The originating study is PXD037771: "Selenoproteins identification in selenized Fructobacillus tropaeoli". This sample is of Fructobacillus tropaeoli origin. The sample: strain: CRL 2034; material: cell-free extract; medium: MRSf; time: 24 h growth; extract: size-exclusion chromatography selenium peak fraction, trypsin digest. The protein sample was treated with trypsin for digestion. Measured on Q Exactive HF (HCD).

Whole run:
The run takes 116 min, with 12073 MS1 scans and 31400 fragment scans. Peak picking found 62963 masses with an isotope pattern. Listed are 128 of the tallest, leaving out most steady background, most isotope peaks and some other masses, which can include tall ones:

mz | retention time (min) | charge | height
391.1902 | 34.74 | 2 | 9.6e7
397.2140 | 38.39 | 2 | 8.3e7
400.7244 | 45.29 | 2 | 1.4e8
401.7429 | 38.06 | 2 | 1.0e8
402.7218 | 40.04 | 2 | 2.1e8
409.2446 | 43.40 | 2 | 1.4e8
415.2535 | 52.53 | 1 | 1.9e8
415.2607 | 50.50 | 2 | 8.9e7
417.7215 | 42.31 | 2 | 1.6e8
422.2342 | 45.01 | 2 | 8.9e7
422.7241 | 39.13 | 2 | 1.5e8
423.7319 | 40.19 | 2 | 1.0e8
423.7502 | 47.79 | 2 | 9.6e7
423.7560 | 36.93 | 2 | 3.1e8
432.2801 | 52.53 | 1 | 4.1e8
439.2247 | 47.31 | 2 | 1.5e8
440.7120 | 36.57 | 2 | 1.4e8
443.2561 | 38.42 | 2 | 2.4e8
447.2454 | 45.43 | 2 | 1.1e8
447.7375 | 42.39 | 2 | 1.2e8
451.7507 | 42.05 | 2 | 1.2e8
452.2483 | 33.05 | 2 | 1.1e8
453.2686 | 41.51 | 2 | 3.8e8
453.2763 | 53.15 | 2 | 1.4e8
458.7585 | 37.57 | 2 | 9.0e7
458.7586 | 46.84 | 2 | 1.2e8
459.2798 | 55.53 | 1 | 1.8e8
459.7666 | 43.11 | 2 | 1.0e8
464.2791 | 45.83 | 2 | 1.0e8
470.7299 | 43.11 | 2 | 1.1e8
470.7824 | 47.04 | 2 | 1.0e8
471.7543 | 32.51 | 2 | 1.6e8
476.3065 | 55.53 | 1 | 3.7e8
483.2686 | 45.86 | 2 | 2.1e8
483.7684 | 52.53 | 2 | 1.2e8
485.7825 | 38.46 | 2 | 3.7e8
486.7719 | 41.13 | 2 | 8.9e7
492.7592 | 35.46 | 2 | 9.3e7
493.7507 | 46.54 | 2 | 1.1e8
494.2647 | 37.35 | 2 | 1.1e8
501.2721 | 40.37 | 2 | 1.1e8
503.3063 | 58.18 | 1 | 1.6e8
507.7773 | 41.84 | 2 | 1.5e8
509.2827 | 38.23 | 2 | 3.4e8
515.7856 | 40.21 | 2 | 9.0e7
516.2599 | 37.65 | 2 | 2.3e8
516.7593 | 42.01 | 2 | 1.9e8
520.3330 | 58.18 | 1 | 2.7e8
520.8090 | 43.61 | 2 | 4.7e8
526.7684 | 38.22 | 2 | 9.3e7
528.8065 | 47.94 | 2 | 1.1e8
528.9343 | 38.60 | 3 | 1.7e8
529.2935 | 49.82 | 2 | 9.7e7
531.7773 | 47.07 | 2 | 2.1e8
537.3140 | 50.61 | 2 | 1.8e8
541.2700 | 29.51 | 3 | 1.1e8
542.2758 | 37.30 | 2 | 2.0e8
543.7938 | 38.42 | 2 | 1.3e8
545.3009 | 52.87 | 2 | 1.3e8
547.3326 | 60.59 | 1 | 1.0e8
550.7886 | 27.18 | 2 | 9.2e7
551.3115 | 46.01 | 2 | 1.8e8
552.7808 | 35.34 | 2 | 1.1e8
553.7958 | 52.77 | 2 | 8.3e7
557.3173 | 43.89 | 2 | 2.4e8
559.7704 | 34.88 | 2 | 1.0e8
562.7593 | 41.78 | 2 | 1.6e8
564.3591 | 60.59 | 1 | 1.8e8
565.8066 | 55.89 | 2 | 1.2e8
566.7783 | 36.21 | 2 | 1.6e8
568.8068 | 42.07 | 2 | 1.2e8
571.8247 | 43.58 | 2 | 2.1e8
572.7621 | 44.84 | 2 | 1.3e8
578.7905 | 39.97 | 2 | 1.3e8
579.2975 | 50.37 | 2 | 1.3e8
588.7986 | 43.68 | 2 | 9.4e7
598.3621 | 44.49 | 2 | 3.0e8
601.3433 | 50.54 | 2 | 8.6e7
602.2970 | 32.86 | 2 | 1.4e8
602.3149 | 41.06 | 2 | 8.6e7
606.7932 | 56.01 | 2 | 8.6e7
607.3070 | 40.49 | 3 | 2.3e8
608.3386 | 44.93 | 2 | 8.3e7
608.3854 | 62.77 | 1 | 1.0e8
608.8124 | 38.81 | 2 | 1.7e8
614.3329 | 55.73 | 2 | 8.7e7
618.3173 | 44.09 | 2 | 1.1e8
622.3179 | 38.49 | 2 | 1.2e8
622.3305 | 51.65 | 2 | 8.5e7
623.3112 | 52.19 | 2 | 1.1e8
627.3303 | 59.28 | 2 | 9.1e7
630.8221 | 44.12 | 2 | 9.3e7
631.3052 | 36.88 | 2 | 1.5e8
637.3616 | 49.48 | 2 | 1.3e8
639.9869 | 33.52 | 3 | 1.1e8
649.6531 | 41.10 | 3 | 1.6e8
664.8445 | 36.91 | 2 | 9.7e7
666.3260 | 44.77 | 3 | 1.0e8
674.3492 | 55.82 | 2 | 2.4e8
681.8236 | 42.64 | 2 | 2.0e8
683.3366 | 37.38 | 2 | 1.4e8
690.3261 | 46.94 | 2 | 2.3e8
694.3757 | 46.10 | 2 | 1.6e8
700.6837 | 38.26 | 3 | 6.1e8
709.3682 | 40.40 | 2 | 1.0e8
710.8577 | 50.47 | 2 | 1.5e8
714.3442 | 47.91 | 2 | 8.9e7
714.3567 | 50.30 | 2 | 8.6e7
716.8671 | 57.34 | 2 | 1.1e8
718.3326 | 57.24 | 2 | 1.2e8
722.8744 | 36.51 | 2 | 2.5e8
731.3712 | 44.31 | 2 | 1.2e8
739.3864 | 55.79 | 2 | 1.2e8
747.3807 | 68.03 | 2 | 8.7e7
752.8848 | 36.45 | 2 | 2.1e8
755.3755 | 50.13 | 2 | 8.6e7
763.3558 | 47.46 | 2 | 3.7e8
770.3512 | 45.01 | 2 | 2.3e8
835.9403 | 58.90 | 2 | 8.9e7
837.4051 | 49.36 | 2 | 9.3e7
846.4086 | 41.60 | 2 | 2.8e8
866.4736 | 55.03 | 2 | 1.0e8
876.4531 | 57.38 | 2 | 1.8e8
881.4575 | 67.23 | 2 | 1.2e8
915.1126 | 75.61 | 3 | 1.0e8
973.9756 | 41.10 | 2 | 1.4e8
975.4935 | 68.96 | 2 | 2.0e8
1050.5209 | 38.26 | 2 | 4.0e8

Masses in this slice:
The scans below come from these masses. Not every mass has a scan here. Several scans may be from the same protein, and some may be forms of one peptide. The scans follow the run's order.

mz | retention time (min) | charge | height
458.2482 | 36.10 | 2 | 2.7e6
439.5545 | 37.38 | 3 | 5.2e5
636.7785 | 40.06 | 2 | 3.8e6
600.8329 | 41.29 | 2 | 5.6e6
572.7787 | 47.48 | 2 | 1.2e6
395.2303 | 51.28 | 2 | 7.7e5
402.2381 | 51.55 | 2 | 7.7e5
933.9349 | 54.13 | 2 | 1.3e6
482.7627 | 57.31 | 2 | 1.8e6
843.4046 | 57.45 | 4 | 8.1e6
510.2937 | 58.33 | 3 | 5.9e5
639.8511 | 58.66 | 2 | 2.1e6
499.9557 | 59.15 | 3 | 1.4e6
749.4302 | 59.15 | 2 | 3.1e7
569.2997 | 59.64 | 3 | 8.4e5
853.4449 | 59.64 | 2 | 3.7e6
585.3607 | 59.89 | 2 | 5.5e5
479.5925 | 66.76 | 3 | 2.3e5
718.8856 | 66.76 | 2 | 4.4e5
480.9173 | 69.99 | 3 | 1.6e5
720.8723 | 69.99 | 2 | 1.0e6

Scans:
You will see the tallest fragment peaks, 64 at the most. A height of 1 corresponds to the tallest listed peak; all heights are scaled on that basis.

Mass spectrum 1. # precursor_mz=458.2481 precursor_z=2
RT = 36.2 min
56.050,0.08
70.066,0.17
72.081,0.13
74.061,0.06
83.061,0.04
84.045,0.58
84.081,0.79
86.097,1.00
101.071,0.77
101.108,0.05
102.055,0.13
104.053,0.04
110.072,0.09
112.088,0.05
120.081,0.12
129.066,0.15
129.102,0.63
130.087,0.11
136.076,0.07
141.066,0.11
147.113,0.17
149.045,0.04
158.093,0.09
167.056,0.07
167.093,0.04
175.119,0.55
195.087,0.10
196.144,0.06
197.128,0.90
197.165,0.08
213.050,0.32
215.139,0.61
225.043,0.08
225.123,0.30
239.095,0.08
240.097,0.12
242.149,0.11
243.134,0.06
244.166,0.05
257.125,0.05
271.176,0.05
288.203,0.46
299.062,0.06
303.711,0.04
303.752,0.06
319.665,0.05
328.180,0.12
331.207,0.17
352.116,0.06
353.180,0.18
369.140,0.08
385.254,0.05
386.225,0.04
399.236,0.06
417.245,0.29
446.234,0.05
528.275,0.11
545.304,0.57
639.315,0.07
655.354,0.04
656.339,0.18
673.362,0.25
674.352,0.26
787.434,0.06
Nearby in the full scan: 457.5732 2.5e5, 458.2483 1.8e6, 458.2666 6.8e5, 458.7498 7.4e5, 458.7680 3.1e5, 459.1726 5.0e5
Explained peaks:
- y1 +R, 175.119
- y2 +L, 288.203
- y3 +E, 417.245
- y4 +Q, 545.304
- y5 +Q, 673.362
- b2 +EL, 243.134
- y1-NH3, 158.093
- y2-NH3, 271.176
- y3-H2O, 399.236
- y4-NH3, 528.275
- y5-H2O, 655.354
- y5-NH3, 656.339
- y5-H2O++, 328.180
- b2-H2O, 225.123
- b3-H2O, 353.180
- a1, 102.055
- a2, 215.139
- internal LQ, 242.149
- internal QQ, 257.125
- immonium E-H2O, 84.045
- immonium L/I, 86.097
- immonium Q, 101.071
- immonium R-NH3, 112.088
Rank 1: ELQQELR (confidence 0.90)
Protein: ABC-type quaternary amine transporter (FTRO_0050900, A0A3F3H3T1)

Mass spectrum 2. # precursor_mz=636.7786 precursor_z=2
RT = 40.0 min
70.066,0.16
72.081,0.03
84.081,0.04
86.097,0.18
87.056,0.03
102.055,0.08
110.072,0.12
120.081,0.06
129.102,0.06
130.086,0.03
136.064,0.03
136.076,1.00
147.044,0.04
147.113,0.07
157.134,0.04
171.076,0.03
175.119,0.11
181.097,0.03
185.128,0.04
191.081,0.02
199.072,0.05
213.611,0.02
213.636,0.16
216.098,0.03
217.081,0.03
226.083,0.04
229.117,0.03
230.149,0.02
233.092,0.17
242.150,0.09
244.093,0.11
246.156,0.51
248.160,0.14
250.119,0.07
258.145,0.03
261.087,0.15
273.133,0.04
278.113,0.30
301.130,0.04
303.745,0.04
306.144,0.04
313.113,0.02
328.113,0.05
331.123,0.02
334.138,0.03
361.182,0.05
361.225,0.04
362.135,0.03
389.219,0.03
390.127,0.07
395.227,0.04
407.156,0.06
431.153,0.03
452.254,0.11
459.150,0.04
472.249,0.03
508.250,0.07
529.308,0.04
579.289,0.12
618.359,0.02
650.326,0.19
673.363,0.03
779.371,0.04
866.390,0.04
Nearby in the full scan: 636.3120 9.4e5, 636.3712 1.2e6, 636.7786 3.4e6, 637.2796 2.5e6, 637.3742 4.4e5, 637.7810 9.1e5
Explained peaks:
- y1 +R, 175.119
- y2 +A, 246.156
- y3 +D, 361.182
- y4 +F, 508.250
- y5 +A, 579.289
- y6 +A, 650.326
- y7 +E, 779.371
- b2 +YN, 278.113
- b3 +E, 407.156
- b2-NH3, 261.087
- b3-NH3, 390.127
- a2, 250.119
- internal ES-H2O, 199.072
- internal NE-CO, 216.098
- internal ES, 217.081
- internal NE-H2O, 226.083
- internal NE, 244.093
- internal NES-H2O, 313.113
- internal NES, 331.123
- internal AFD, 334.138
- immonium N, 87.056
- immonium E, 102.055
- immonium F, 120.081
- immonium Y, 136.076
Rank 1: YNESEAAFDAR (confidence 0.99)
Protein: ABC-type quaternary amine transporter (FTRO_0050900, A0A3F3H3T1)

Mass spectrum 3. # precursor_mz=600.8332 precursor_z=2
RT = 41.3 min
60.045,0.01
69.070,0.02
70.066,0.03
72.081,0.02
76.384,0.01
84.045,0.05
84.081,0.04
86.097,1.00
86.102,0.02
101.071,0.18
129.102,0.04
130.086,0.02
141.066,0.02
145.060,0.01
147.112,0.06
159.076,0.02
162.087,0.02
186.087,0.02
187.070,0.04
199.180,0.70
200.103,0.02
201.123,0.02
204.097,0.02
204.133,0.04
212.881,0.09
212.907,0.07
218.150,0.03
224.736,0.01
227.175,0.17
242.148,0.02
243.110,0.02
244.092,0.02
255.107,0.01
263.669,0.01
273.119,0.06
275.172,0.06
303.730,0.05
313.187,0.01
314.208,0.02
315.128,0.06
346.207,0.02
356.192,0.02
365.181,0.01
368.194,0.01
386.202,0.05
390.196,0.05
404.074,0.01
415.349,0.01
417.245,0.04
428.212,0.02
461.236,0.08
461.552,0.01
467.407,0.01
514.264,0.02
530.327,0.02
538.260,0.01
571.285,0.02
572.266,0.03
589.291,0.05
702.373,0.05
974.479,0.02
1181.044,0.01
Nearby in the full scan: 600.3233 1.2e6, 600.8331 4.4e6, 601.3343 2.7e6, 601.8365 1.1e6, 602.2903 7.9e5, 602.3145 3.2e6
Explained peaks:
- y1 +K, 147.112
- y2 +G, 204.133
- y3 +A, 275.172
- y4 +D, 390.196
- y5 +A, 461.236
- y6 +Q, 589.291
- y7 +L, 702.373
- y10 +SGQ, 974.479
- b2 +LI, 227.175
- b3 +S, 314.208
- y1-H2O, 129.102
- y1-NH3, 130.086
- y6-H2O, 571.285
- y6-NH3, 572.266
- a2, 199.180
- internal SG, 145.060
- internal AD-CO, 159.076
- internal GQ, 186.087
- internal AD, 187.070
- internal QA, 200.103
- internal IS, 201.123
- internal QL, 242.148
- internal DAG, 244.092
- internal SGQ-H2O, 255.107
- internal SGQ, 273.119
- internal LQA, 313.187
- internal QAD, 315.128
- internal ISGQ, 386.202
- internal LQAD, 428.212
- immonium S, 60.045
- immonium Q-NH3, 84.045
- immonium K-NH3, 84.081
- immonium L/I, 86.097
- immonium Q, 101.071
Rank 1: LISGQLQADAGK (confidence 0.99)
Protein: ABC-type quaternary amine transporter (FTRO_0050900, A0A3F3H3T1)

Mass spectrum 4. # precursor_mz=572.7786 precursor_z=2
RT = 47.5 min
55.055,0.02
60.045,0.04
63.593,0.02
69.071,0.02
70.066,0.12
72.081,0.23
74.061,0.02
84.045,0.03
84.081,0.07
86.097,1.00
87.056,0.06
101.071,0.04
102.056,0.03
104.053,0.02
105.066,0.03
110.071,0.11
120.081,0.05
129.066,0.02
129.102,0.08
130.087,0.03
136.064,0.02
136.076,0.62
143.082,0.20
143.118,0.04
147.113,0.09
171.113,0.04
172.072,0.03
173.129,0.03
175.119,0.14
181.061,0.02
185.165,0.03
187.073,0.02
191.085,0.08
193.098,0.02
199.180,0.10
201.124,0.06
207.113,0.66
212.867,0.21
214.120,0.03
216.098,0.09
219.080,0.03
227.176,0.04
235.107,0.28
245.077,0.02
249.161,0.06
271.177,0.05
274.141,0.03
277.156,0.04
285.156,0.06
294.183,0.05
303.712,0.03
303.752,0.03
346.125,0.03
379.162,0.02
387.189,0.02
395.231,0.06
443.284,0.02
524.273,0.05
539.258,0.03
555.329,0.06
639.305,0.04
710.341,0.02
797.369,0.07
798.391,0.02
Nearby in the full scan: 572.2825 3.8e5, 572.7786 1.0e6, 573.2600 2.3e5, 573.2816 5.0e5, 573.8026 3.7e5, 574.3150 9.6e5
Explained peaks:
- y1 +K, 147.113
- y2 +F, 294.183
- y3 +T, 395.231
- y4 +E, 524.273
- y5 +D, 639.305
- y6 +A, 710.341
- y7 +S, 797.369
- b2 +AY, 235.107
- y1-H2O, 129.102
- y1-NH3, 130.087
- y2-NH3, 277.156
- a2, 207.113
- internal LS-CO, 173.129
- internal AD, 187.073
- internal LS, 201.124
- internal DE, 245.077
- internal DET, 346.125
- internal LSAD, 387.189
- immonium S, 60.045
- immonium T, 74.061
- immonium E-H2O, 84.045
- immonium K-NH3, 84.081
- immonium L/I, 86.097
- immonium E, 102.056
- immonium F, 120.081
- immonium Y, 136.076
Rank 1: AYLSADETFK (confidence 0.99)
Protein: Uncharacterized protein (FTRO_0050250, A0A3F3H3T0)

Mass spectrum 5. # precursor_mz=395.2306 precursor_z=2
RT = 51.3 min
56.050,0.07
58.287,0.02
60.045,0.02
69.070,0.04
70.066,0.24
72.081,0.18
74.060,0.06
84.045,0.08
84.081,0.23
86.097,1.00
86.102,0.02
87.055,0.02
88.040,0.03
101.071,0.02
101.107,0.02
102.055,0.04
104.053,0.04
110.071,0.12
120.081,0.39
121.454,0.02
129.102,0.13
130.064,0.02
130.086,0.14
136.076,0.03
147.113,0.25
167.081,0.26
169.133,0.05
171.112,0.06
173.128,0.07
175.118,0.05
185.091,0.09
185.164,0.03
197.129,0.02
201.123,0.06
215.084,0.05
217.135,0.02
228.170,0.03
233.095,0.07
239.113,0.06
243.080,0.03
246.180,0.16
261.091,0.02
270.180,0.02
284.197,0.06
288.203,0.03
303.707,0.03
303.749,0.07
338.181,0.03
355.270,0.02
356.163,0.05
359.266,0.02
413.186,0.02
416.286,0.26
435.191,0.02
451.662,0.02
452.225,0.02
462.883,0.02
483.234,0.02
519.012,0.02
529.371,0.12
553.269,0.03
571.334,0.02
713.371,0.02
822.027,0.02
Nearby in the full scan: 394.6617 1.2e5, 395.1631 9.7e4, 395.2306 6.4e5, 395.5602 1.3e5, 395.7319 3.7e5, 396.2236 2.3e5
Explained peaks:
- y1 +K, 147.113
- y2 +V, 246.180
- y3 +L, 359.266
- y4 +G, 416.286
- y5 +L, 529.371
- b2 +EM, 261.091
- y1-H2O, 129.102
- y1-NH3, 130.086
- y2-H2O, 228.170
- b2-H2O, 243.080
- b3-H2O, 356.163
- b4-H2O, 413.186
- a1, 102.055
- a2, 233.095
- internal LG, 171.112
- internal GLV, 270.180
- internal LGL, 284.197
- immonium V, 72.081
- immonium E-H2O, 84.045
- immonium K-NH3, 84.081
- immonium L/I, 86.097
- immonium K, 101.107
- immonium M, 104.053
Rank 1: EMLGLVK (confidence 0.99)
Protein: ABC-type quaternary amine transporter (FTRO_0050900, A0A3F3H3T1)

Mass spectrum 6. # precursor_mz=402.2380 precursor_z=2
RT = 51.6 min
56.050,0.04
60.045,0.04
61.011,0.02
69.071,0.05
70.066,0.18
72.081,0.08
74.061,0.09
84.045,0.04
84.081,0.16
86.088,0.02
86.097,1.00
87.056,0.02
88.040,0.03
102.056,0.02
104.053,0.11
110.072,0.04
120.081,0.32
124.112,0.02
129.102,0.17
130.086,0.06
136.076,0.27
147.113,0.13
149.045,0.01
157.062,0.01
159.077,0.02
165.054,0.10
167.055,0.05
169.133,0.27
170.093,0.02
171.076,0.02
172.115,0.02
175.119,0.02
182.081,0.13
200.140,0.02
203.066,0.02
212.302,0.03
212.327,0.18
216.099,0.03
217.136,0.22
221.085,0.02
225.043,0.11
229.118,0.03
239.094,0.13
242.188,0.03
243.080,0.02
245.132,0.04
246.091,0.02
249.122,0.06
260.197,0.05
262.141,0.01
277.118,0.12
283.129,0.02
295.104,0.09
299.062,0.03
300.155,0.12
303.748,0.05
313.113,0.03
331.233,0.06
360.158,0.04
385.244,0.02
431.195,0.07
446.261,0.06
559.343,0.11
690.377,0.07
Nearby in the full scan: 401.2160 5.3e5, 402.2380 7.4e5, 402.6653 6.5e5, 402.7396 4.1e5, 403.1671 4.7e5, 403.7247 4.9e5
Explained peaks:
- y1 +K, 147.113
- y2 +L, 260.197
- y3 +A, 331.233
- y4 +D, 446.261
- y5 +I, 559.343
- b2 +IM, 245.132
- y1-H2O, 129.102
- y1-NH3, 130.086
- y2-H2O, 242.188
- a2, 217.136
- internal IDA, 300.155
- internal MID, 360.158
- internal MIDA, 431.195
- immonium K-NH3, 84.081
- immonium L/I, 86.097
- immonium D, 88.040
- immonium M, 104.053
Rank 1: IMIDALK (confidence 0.95)
Protein: Ribose-phosphate pyrophosphokinase (prsA, A0A3F3HGJ3)

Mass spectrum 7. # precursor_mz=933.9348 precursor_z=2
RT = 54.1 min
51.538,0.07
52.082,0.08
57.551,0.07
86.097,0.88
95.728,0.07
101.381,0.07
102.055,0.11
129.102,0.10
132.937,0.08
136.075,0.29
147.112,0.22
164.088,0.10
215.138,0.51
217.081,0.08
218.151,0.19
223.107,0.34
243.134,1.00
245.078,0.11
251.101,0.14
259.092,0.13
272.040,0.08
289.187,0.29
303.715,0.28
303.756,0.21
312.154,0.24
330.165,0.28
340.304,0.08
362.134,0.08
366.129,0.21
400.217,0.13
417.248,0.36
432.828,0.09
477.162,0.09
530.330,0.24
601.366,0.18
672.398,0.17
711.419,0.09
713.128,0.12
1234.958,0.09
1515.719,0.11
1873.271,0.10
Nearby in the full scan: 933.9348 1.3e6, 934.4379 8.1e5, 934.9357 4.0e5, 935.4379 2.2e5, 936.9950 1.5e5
Explained peaks:
- y1 +K, 147.112
- y2 +A, 218.151
- y3 +A, 289.187
- y4 +Q, 417.248
- y5 +L, 530.330
- y6 +A, 601.366
- y7 +A, 672.398
- b2 +LE, 243.134
- b3 +S, 330.165
- y1-H2O, 129.102
- y4-NH3, 400.217
- b3-H2O, 312.154
- a2, 215.138
- internal ES, 217.081
- internal SY-CO, 223.107
- internal DE, 245.078
- internal SY, 251.101
- internal EE, 259.092
- internal SYD, 366.129
- immonium L/I, 86.097
- immonium E, 102.055
- immonium Y, 136.075
Rank 1: LESYDEEEAEAALQAAK (confidence 0.99)
Protein: ABC-type quaternary amine transporter (FTRO_0050900, A0A3F3H3T1)

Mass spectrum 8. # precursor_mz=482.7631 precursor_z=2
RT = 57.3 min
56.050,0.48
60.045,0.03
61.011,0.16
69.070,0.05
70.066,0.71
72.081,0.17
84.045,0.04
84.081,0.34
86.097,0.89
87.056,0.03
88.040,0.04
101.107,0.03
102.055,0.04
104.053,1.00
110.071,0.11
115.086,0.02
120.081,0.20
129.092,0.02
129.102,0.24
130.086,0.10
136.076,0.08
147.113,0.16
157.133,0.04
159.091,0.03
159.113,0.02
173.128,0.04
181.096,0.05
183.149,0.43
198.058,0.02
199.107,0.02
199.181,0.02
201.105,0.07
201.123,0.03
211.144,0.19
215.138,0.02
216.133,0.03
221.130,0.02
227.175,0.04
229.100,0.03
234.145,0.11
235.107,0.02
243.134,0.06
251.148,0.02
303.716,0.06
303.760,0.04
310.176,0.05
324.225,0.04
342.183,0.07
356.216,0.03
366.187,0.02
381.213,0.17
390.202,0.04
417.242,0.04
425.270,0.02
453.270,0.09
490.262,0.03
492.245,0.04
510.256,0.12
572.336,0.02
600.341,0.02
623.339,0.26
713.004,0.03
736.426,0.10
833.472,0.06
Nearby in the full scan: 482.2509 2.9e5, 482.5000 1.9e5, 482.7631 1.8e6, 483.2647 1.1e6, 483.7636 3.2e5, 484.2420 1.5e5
Explained peaks:
- y1 +K, 147.113
- y2 +S, 234.145
- y3 +F, 381.213
- y4 +E, 510.256
- y5 +L, 623.339
- y6 +I, 736.426
- y7 +P, 833.472
- y7++, 417.242
- b2 +MP, 229.100
- b3 +I, 342.183
- y1-H2O, 129.102
- y1-NH3, 130.086
- y2-H2O, 216.133
- y4-H2O, 492.245
- a2, 201.105
- internal PI-CO, 183.149
- internal IL-CO, 199.181
- internal PI, 211.144
- internal LE-CO, 215.138
- internal IL, 227.175
- internal FS, 235.107
- internal LE, 243.134
- internal PIL, 324.225
- internal ILE, 356.216
- internal LEF, 390.202
- internal PILE, 453.270
- internal PILEF, 600.341
- immonium S, 60.045
- immonium P, 70.066
- immonium E-H2O, 84.045
- immonium K-NH3, 84.081
- immonium L/I, 86.097
- immonium K, 101.107
- immonium E, 102.055
- immonium M, 104.053
- immonium F, 120.081
Rank 1: MPILEFSK (confidence 0.99)
Protein: ABC-type quaternary amine transporter (FTRO_0050900, A0A3F3H3T1)

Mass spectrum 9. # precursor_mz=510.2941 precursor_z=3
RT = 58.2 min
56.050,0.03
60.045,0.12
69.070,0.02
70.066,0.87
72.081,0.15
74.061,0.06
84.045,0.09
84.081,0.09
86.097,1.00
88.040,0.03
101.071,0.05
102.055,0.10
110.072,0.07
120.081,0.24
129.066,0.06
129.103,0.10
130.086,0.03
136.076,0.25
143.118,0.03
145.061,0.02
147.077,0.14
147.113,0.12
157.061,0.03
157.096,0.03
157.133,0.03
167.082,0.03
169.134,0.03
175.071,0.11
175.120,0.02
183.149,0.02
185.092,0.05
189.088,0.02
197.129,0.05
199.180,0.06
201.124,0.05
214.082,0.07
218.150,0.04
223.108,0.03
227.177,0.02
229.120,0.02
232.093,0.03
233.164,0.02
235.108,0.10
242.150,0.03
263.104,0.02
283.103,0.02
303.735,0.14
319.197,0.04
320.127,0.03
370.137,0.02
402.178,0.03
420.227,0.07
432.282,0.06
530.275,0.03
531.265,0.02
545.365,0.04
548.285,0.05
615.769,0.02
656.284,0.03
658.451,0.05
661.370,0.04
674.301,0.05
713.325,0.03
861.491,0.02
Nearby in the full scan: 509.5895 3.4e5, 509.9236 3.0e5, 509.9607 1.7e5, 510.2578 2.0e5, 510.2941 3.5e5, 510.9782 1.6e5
Explained peaks:
- y1 +K, 147.113
- y1++, 74.061
- y2 +A, 218.150
- y3 +T, 319.197
- y4 +L, 432.282
- y5 +I, 545.365
- y6 +L, 658.451
- b6, 674.301
- y1-H2O, 129.103
- y1-NH3, 130.086
- y2-NH3, 201.124
- b6-H2O, 656.284
- a1, 88.040
- internal PV-CO, 169.134
- internal PV, 197.129
- internal LI-CO, 199.180
- internal LI, 227.177
- immonium P, 70.066
- immonium V, 72.081
- immonium K-NH3, 84.081
- immonium L/I, 86.097
Rank 1: DDKVDTPVLILTAK with an M+1 precursor (confidence 0.95)
Protein: OmpR family (R53137_KAKDMLNK_00769, A0ABN9YR67)

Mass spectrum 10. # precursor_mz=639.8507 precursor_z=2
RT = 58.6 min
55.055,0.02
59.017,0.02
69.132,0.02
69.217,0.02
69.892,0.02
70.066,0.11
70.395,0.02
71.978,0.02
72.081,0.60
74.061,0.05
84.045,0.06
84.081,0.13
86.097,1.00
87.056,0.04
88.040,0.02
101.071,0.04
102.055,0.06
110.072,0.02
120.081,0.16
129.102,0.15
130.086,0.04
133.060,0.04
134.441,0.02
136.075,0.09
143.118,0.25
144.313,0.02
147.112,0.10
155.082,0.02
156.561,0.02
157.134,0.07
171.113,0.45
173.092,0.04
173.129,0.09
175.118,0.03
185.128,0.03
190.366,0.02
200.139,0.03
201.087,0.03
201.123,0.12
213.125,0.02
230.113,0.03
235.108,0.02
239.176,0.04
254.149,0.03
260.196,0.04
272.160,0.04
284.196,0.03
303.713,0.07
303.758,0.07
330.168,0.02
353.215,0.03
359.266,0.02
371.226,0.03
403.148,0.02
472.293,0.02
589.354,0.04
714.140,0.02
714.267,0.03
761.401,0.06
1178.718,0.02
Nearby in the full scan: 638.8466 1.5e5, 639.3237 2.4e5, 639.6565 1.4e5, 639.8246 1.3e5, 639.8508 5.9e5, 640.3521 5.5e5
Explained peaks:
- y1 +K, 147.112
- y2 +L, 260.196
- y3 +V, 359.266
- y5 +TE, 589.354
- y7 +GD, 761.401
- b2 +VA, 171.113
- b3 +L, 284.196
- b4 +S, 371.226
- y1-H2O, 129.102
- y1-NH3, 130.086
- b4-H2O, 353.215
- a2, 143.118
- internal AL-CO, 157.134
- internal LS-CO, 173.129
- internal AL, 185.128
- internal LS, 201.123
- internal SF, 235.108
- internal ALS-H2O, 254.149
- internal ALS, 272.160
- internal GDTE, 403.148
- immonium V, 72.081
- immonium T, 74.061
- immonium E-H2O, 84.045
- immonium K-NH3, 84.081
- immonium L/I, 86.097
- immonium D, 88.040
- immonium E, 102.055
- immonium F, 120.081
Rank 1: VALSFGDTEVLK (confidence 0.99)
Protein: ABC-type quaternary amine transporter (FTRO_0050900, A0A3F3H3T1)

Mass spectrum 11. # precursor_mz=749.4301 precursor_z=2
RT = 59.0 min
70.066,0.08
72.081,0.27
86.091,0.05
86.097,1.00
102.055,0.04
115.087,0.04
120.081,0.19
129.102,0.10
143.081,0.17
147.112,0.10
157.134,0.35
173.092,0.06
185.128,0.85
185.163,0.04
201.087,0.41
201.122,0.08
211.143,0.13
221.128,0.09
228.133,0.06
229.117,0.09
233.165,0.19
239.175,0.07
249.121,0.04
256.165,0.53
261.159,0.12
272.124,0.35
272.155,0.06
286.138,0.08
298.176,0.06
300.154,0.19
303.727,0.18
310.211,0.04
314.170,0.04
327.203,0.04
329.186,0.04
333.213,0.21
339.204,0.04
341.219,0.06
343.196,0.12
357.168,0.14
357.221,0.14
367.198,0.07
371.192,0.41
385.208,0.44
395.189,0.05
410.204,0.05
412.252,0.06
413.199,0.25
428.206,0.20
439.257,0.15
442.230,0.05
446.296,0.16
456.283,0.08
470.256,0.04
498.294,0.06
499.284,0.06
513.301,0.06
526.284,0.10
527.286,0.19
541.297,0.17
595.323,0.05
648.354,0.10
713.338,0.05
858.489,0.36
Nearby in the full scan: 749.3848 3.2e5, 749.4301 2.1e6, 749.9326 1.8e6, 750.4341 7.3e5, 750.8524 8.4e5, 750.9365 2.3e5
Explained peaks:
- y1 +K, 147.112
- y3 +SV, 333.213
- y4 +I, 446.296
- y6 +SD, 648.354
- y8 +PL, 858.489
- b2 +IA, 185.128
- b3 +A, 256.165
- b4 +E, 385.208
- b6 +VG, 541.297
- y1-H2O, 129.102
- y10-NH3++, 499.284
- b4-H2O, 367.198
- a2, 157.134
- a6, 513.301
- internal AA-CO, 115.087
- internal AA, 143.081
- internal AE-CO, 173.092
- internal AE, 201.087
- internal LS, 201.122
- internal PL, 211.143
- internal EV, 229.117
- internal AAE, 272.124
- internal EVG, 286.138
- internal PLS, 298.176
- internal AEV, 300.154
- internal VPL, 310.211
- internal AAEV, 371.192
- internal PLSD, 413.199
- internal PLSDI, 526.284
- immonium P, 70.066
- immonium V, 72.081
- immonium L/I, 86.097
- immonium E, 102.055
Rank 1: IAAEVGVPLSDISVK (confidence 0.99)
Protein: Ribose-phosphate pyrophosphokinase (prsA, A0A3F3HGJ3)

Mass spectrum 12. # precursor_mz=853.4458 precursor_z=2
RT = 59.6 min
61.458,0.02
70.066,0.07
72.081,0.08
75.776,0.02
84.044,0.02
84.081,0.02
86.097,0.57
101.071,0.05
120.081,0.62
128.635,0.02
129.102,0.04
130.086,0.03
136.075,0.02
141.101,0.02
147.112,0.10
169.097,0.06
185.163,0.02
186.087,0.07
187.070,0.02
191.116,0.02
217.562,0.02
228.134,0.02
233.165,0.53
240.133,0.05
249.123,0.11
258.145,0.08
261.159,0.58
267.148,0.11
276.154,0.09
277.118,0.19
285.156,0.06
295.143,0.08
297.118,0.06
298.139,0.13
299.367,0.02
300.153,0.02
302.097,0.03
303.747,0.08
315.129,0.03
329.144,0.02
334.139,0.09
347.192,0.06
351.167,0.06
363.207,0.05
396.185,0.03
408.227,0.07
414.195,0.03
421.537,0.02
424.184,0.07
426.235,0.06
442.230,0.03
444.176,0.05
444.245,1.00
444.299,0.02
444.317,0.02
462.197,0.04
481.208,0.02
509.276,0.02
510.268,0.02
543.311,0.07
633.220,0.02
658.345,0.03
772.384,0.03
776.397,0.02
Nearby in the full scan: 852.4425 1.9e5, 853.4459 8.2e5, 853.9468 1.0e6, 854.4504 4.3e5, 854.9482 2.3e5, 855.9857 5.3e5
Explained peaks:
- y1 +K, 147.112
- y2 +E, 276.154
- y3 +A, 347.192
- y4 +P, 444.245
- y5 +V, 543.311
- y6 +D, 658.345
- y7 +N, 772.384
- b2 +IF, 261.159
- b3 +F, 408.227
- y1-H2O, 129.102
- y1-NH3, 130.086
- y2-H2O, 258.145
- y4-H2O, 426.235
- a2, 233.165
- internal PA-CO, 141.101
- internal PA, 169.097
- internal GQ, 186.087
- internal EG, 187.070
- internal QV, 228.134
- internal FE-CO, 249.123
- internal FF-CO, 267.148
- internal FE, 277.118
- internal GQV, 285.156
- internal FF, 295.143
- internal EGQ-H2O, 297.118
- internal PAE, 298.139
- internal EGQ, 315.129
- internal NDV, 329.144
- internal FEG, 334.139
- internal EGQV, 414.195
- internal FFE, 424.184
- internal VIND, 442.230
- internal FEGQ, 462.197
- internal FFEG, 481.208
- immonium P, 70.066
- immonium V, 72.081
- immonium E-H2O, 84.044
- immonium K-NH3, 84.081
- immonium L/I, 86.097
- immonium Q, 101.071
- immonium F, 120.081
Rank 1: IFFEGQVINDVPAEK (confidence 0.99)
Protein: ABC-type quaternary amine transporter (FTRO_0050900, A0A3F3H3T1)

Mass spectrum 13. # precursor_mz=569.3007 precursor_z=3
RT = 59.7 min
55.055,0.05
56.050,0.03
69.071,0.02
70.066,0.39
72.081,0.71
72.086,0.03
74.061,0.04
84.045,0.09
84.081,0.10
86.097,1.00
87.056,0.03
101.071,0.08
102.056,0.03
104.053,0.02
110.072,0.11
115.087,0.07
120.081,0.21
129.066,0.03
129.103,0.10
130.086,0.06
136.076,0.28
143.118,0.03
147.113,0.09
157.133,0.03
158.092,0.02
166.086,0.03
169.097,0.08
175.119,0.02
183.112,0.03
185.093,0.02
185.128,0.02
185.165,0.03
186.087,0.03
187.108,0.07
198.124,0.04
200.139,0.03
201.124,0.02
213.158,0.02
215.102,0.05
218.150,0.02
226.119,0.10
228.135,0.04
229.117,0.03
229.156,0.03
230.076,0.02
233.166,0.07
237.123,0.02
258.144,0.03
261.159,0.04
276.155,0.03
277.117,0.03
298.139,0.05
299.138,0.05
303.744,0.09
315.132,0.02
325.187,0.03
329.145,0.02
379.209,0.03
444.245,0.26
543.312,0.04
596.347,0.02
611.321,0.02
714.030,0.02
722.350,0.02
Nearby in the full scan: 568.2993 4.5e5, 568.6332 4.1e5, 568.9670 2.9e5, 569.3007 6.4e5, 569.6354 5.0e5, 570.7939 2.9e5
The same neutral mass as scan 12, in a different charge state and at about the same time. The peaks in common include scan 12's b2, y1, y2, y4 and y5.
Explained peaks:
- y1 +K, 147.113
- y1++, 74.061
- y2 +E, 276.155
- y4 +PA, 444.245
- y5 +V, 543.312
- b2 +IF, 261.159
- b6, 722.350
- y1-H2O, 129.103
- y1-NH3, 130.086
- y2-H2O, 258.144
- a2, 233.166
- internal GQ-CO, 158.092
- internal PA, 169.097
- internal VI-CO, 185.165
- internal GQ, 186.087
- internal DV-CO, 187.108
- internal QV-CO, 200.139
- internal VI, 213.158
- internal DV, 215.102
- internal QV, 228.135
- internal ND, 230.076
- internal FE, 277.117
- internal PAE, 298.139
- internal EGQ, 315.132
- internal NDV, 329.145
- immonium P, 70.066
- immonium V, 72.081
- immonium E-H2O, 84.045
- immonium K-NH3, 84.081
- immonium L/I, 86.097
- immonium N, 87.056
- immonium Q, 101.071
- immonium E, 102.056
- immonium F, 120.081
Rank 1: IFFEGQVINDVPAEK (confidence 0.90)
Protein: ABC-type quaternary amine transporter (FTRO_0050900, A0A3F3H3T1)

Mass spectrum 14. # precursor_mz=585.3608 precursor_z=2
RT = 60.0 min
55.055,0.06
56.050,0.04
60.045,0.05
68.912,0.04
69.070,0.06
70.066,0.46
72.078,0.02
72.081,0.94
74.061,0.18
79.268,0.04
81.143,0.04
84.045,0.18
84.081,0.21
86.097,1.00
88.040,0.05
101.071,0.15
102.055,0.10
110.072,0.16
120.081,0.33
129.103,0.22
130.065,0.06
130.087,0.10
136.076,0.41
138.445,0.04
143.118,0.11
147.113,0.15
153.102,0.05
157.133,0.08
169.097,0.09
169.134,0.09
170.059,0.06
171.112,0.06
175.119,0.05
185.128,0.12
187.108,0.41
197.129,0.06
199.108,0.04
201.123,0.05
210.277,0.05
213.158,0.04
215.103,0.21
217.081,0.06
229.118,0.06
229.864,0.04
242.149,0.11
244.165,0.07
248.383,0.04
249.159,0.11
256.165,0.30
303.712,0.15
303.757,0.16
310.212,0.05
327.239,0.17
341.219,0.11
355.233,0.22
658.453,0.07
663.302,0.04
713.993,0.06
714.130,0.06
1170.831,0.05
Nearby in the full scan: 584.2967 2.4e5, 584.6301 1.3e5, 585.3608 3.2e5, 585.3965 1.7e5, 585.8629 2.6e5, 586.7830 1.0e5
Explained peaks:
- y1 +K, 147.113
- y6, 658.453
- b2 +VD, 215.103
- y1-H2O, 129.103
- y1-NH3, 130.087
- y2-NH3, 201.123
- a2, 187.108
- internal PVL, 310.212
- immonium P, 70.066
- immonium V, 72.081
- immonium T, 74.061
- immonium K-NH3, 84.081
- immonium L/I, 86.097
- immonium D, 88.040
Rank 1: VDTPVLILTAK (confidence 0.90)
Protein: OmpR family (R53137_KAKDMLNK_00769, A0ABN9YR67)

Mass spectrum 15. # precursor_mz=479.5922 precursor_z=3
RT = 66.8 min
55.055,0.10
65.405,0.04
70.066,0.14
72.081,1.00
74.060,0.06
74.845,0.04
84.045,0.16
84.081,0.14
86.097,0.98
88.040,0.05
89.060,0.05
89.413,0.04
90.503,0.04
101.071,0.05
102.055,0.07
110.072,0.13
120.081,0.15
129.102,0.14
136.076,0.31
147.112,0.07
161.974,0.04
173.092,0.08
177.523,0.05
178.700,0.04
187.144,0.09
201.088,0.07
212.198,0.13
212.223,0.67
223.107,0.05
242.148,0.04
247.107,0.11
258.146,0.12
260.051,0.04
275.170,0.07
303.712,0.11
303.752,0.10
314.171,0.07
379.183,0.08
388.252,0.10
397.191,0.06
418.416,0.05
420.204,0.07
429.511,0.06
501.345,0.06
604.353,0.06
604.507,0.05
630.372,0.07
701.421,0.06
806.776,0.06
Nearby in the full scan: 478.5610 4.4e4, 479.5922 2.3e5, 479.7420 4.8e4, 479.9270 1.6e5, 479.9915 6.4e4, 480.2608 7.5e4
Explained peaks:
- y1 +K, 147.112
- y1++, 74.060
- y2 +Q, 275.170
- y3 +L, 388.252
- y4 +L, 501.345
- y5 +E, 630.372
- y6 +A, 701.421
- y1-H2O, 129.102
- y2-NH3, 258.146
- internal AE-CO, 173.092
- internal AE, 201.088
- internal LQ, 242.148
- internal AEL, 314.171
- immonium V, 72.081
- immonium E-H2O, 84.045
- immonium K-NH3, 84.081
- immonium L/I, 86.097
- immonium D, 88.040
- immonium Q, 101.071
- immonium E, 102.055
- immonium Y, 136.076
Rank 1: LSYSDAVAELLQK (confidence 0.99)
Protein: Uncharacterized protein (FTRO_0050250, A0A3F3H3T0)

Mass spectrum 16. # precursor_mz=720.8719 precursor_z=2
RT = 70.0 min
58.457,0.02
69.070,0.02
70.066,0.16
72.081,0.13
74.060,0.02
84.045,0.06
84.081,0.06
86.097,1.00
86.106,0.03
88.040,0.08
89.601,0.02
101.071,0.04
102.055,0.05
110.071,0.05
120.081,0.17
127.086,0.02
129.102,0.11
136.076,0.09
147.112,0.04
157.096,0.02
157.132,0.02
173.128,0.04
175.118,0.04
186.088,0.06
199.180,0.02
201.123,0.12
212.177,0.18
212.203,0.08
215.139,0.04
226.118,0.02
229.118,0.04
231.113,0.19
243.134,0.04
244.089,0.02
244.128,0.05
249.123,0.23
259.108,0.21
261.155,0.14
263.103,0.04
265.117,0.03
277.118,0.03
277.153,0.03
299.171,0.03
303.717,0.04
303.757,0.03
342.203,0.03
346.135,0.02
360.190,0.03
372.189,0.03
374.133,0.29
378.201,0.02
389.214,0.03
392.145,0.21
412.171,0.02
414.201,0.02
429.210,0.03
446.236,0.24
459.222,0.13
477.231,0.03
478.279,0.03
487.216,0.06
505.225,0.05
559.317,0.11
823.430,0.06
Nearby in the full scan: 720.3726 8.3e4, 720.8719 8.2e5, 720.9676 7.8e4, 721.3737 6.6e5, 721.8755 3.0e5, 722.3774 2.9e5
Explained peaks:
- y1 +K, 147.112
- y2 +N, 261.155
- y3 +Q, 389.214
- y4 +G, 446.236
- y5 +L, 559.317
- y7 +TY, 823.430
- b2 +EF, 277.118
- b3 +D, 392.145
- b4 +I, 505.225
- y1-H2O, 129.102
- y2-NH3, 244.128
- y3-NH3, 372.189
- y4-NH3, 429.210
- b2-H2O, 259.108
- b3-H2O, 374.133
- b4-H2O, 487.216
- a1, 102.055
- a2, 249.123
- a4, 477.231
- internal GQ, 186.088
- internal DI-CO, 201.123
- internal LT, 215.139
- internal DI, 229.118
- internal FD, 263.103
- internal TY, 265.117
- internal YL, 277.153
- internal LGQ, 299.171
- internal DIL, 342.203
- internal LTY-H2O, 360.190
- internal LTY, 378.201
- immonium T, 74.060
- immonium E-H2O, 84.045
- immonium K-NH3, 84.081
- immonium L/I, 86.097
- immonium D, 88.040
- immonium Q, 101.071
- immonium F, 120.081
- immonium Y, 136.076
Rank 1: EFDILTYLGQNK (confidence 0.99)
Protein: OmpR family (R53137_KAKDMLNK_00769, A0ABN9YR67)

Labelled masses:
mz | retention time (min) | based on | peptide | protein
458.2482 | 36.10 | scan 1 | ELQQELR | ABC-type quaternary amine transporter (A0A3F3H3T1)
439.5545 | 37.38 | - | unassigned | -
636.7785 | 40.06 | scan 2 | YNESEAAFDAR | ABC-type quaternary amine transporter (A0A3F3H3T1)
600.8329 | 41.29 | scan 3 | LISGQLQADAGK | ABC-type quaternary amine transporter (A0A3F3H3T1)
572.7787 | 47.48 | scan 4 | AYLSADETFK | Uncharacterized protein (A0A3F3H3T0)
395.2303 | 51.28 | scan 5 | EMLGLVK | ABC-type quaternary amine transporter (A0A3F3H3T1)
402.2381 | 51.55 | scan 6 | IMIDALK | prsA
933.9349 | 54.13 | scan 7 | LESYDEEEAEAALQAAK | ABC-type quaternary amine transporter (A0A3F3H3T1)
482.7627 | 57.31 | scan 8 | MPILEFSK | ABC-type quaternary amine transporter (A0A3F3H3T1)
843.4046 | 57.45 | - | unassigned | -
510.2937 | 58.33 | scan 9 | DDKVDTPVLILTAK with an M+1 precursor | OmpR family (A0ABN9YR67)
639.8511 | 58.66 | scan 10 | VALSFGDTEVLK | ABC-type quaternary amine transporter (A0A3F3H3T1)
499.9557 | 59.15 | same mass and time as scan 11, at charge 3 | IAAEVGVPLSDISVK | prsA
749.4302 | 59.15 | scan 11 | IAAEVGVPLSDISVK | prsA
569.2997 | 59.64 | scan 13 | IFFEGQVINDVPAEK | ABC-type quaternary amine transporter (A0A3F3H3T1)
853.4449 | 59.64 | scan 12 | IFFEGQVINDVPAEK | ABC-type quaternary amine transporter (A0A3F3H3T1)
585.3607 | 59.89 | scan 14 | VDTPVLILTAK | OmpR family (A0ABN9YR67)
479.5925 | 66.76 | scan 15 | LSYSDAVAELLQK | Uncharacterized protein (A0A3F3H3T0)
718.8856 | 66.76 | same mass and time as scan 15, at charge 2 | LSYSDAVAELLQK | Uncharacterized protein (A0A3F3H3T0)
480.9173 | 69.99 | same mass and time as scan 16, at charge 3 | EFDILTYLGQNK | OmpR family (A0ABN9YR67)
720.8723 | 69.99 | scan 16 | EFDILTYLGQNK | OmpR family (A0ABN9YR67)

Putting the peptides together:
- Scans 1, 2, 3, 5, 7, 8, 10, 12 and 13: 8 peptides of ABC-type quaternary amine transporter (FTRO_0050900, A0A3F3H3T1). These scans cover residues 5-24, 52-78, 120-126, 175-181 and 347-374 of its 384 residues.
- Scans 4 and 15: 2 peptides of Uncharacterized protein (FTRO_0050250, A0A3F3H3T0). These scans cover residues 14-26 and 157-166 of its 177 residues.
- Scans 6 and 11: 2 peptides of Ribose-phosphate pyrophosphokinase (prsA, A0A3F3HGJ3). These scans cover residues 21-35 and 74-80 of its 329 residues.
- Scans 9, 14 and 16: 3 peptides of OmpR family (R53137_KAKDMLNK_00769, A0ABN9YR67). These scans cover residues 71-84 and 158-169 of its 232 residues.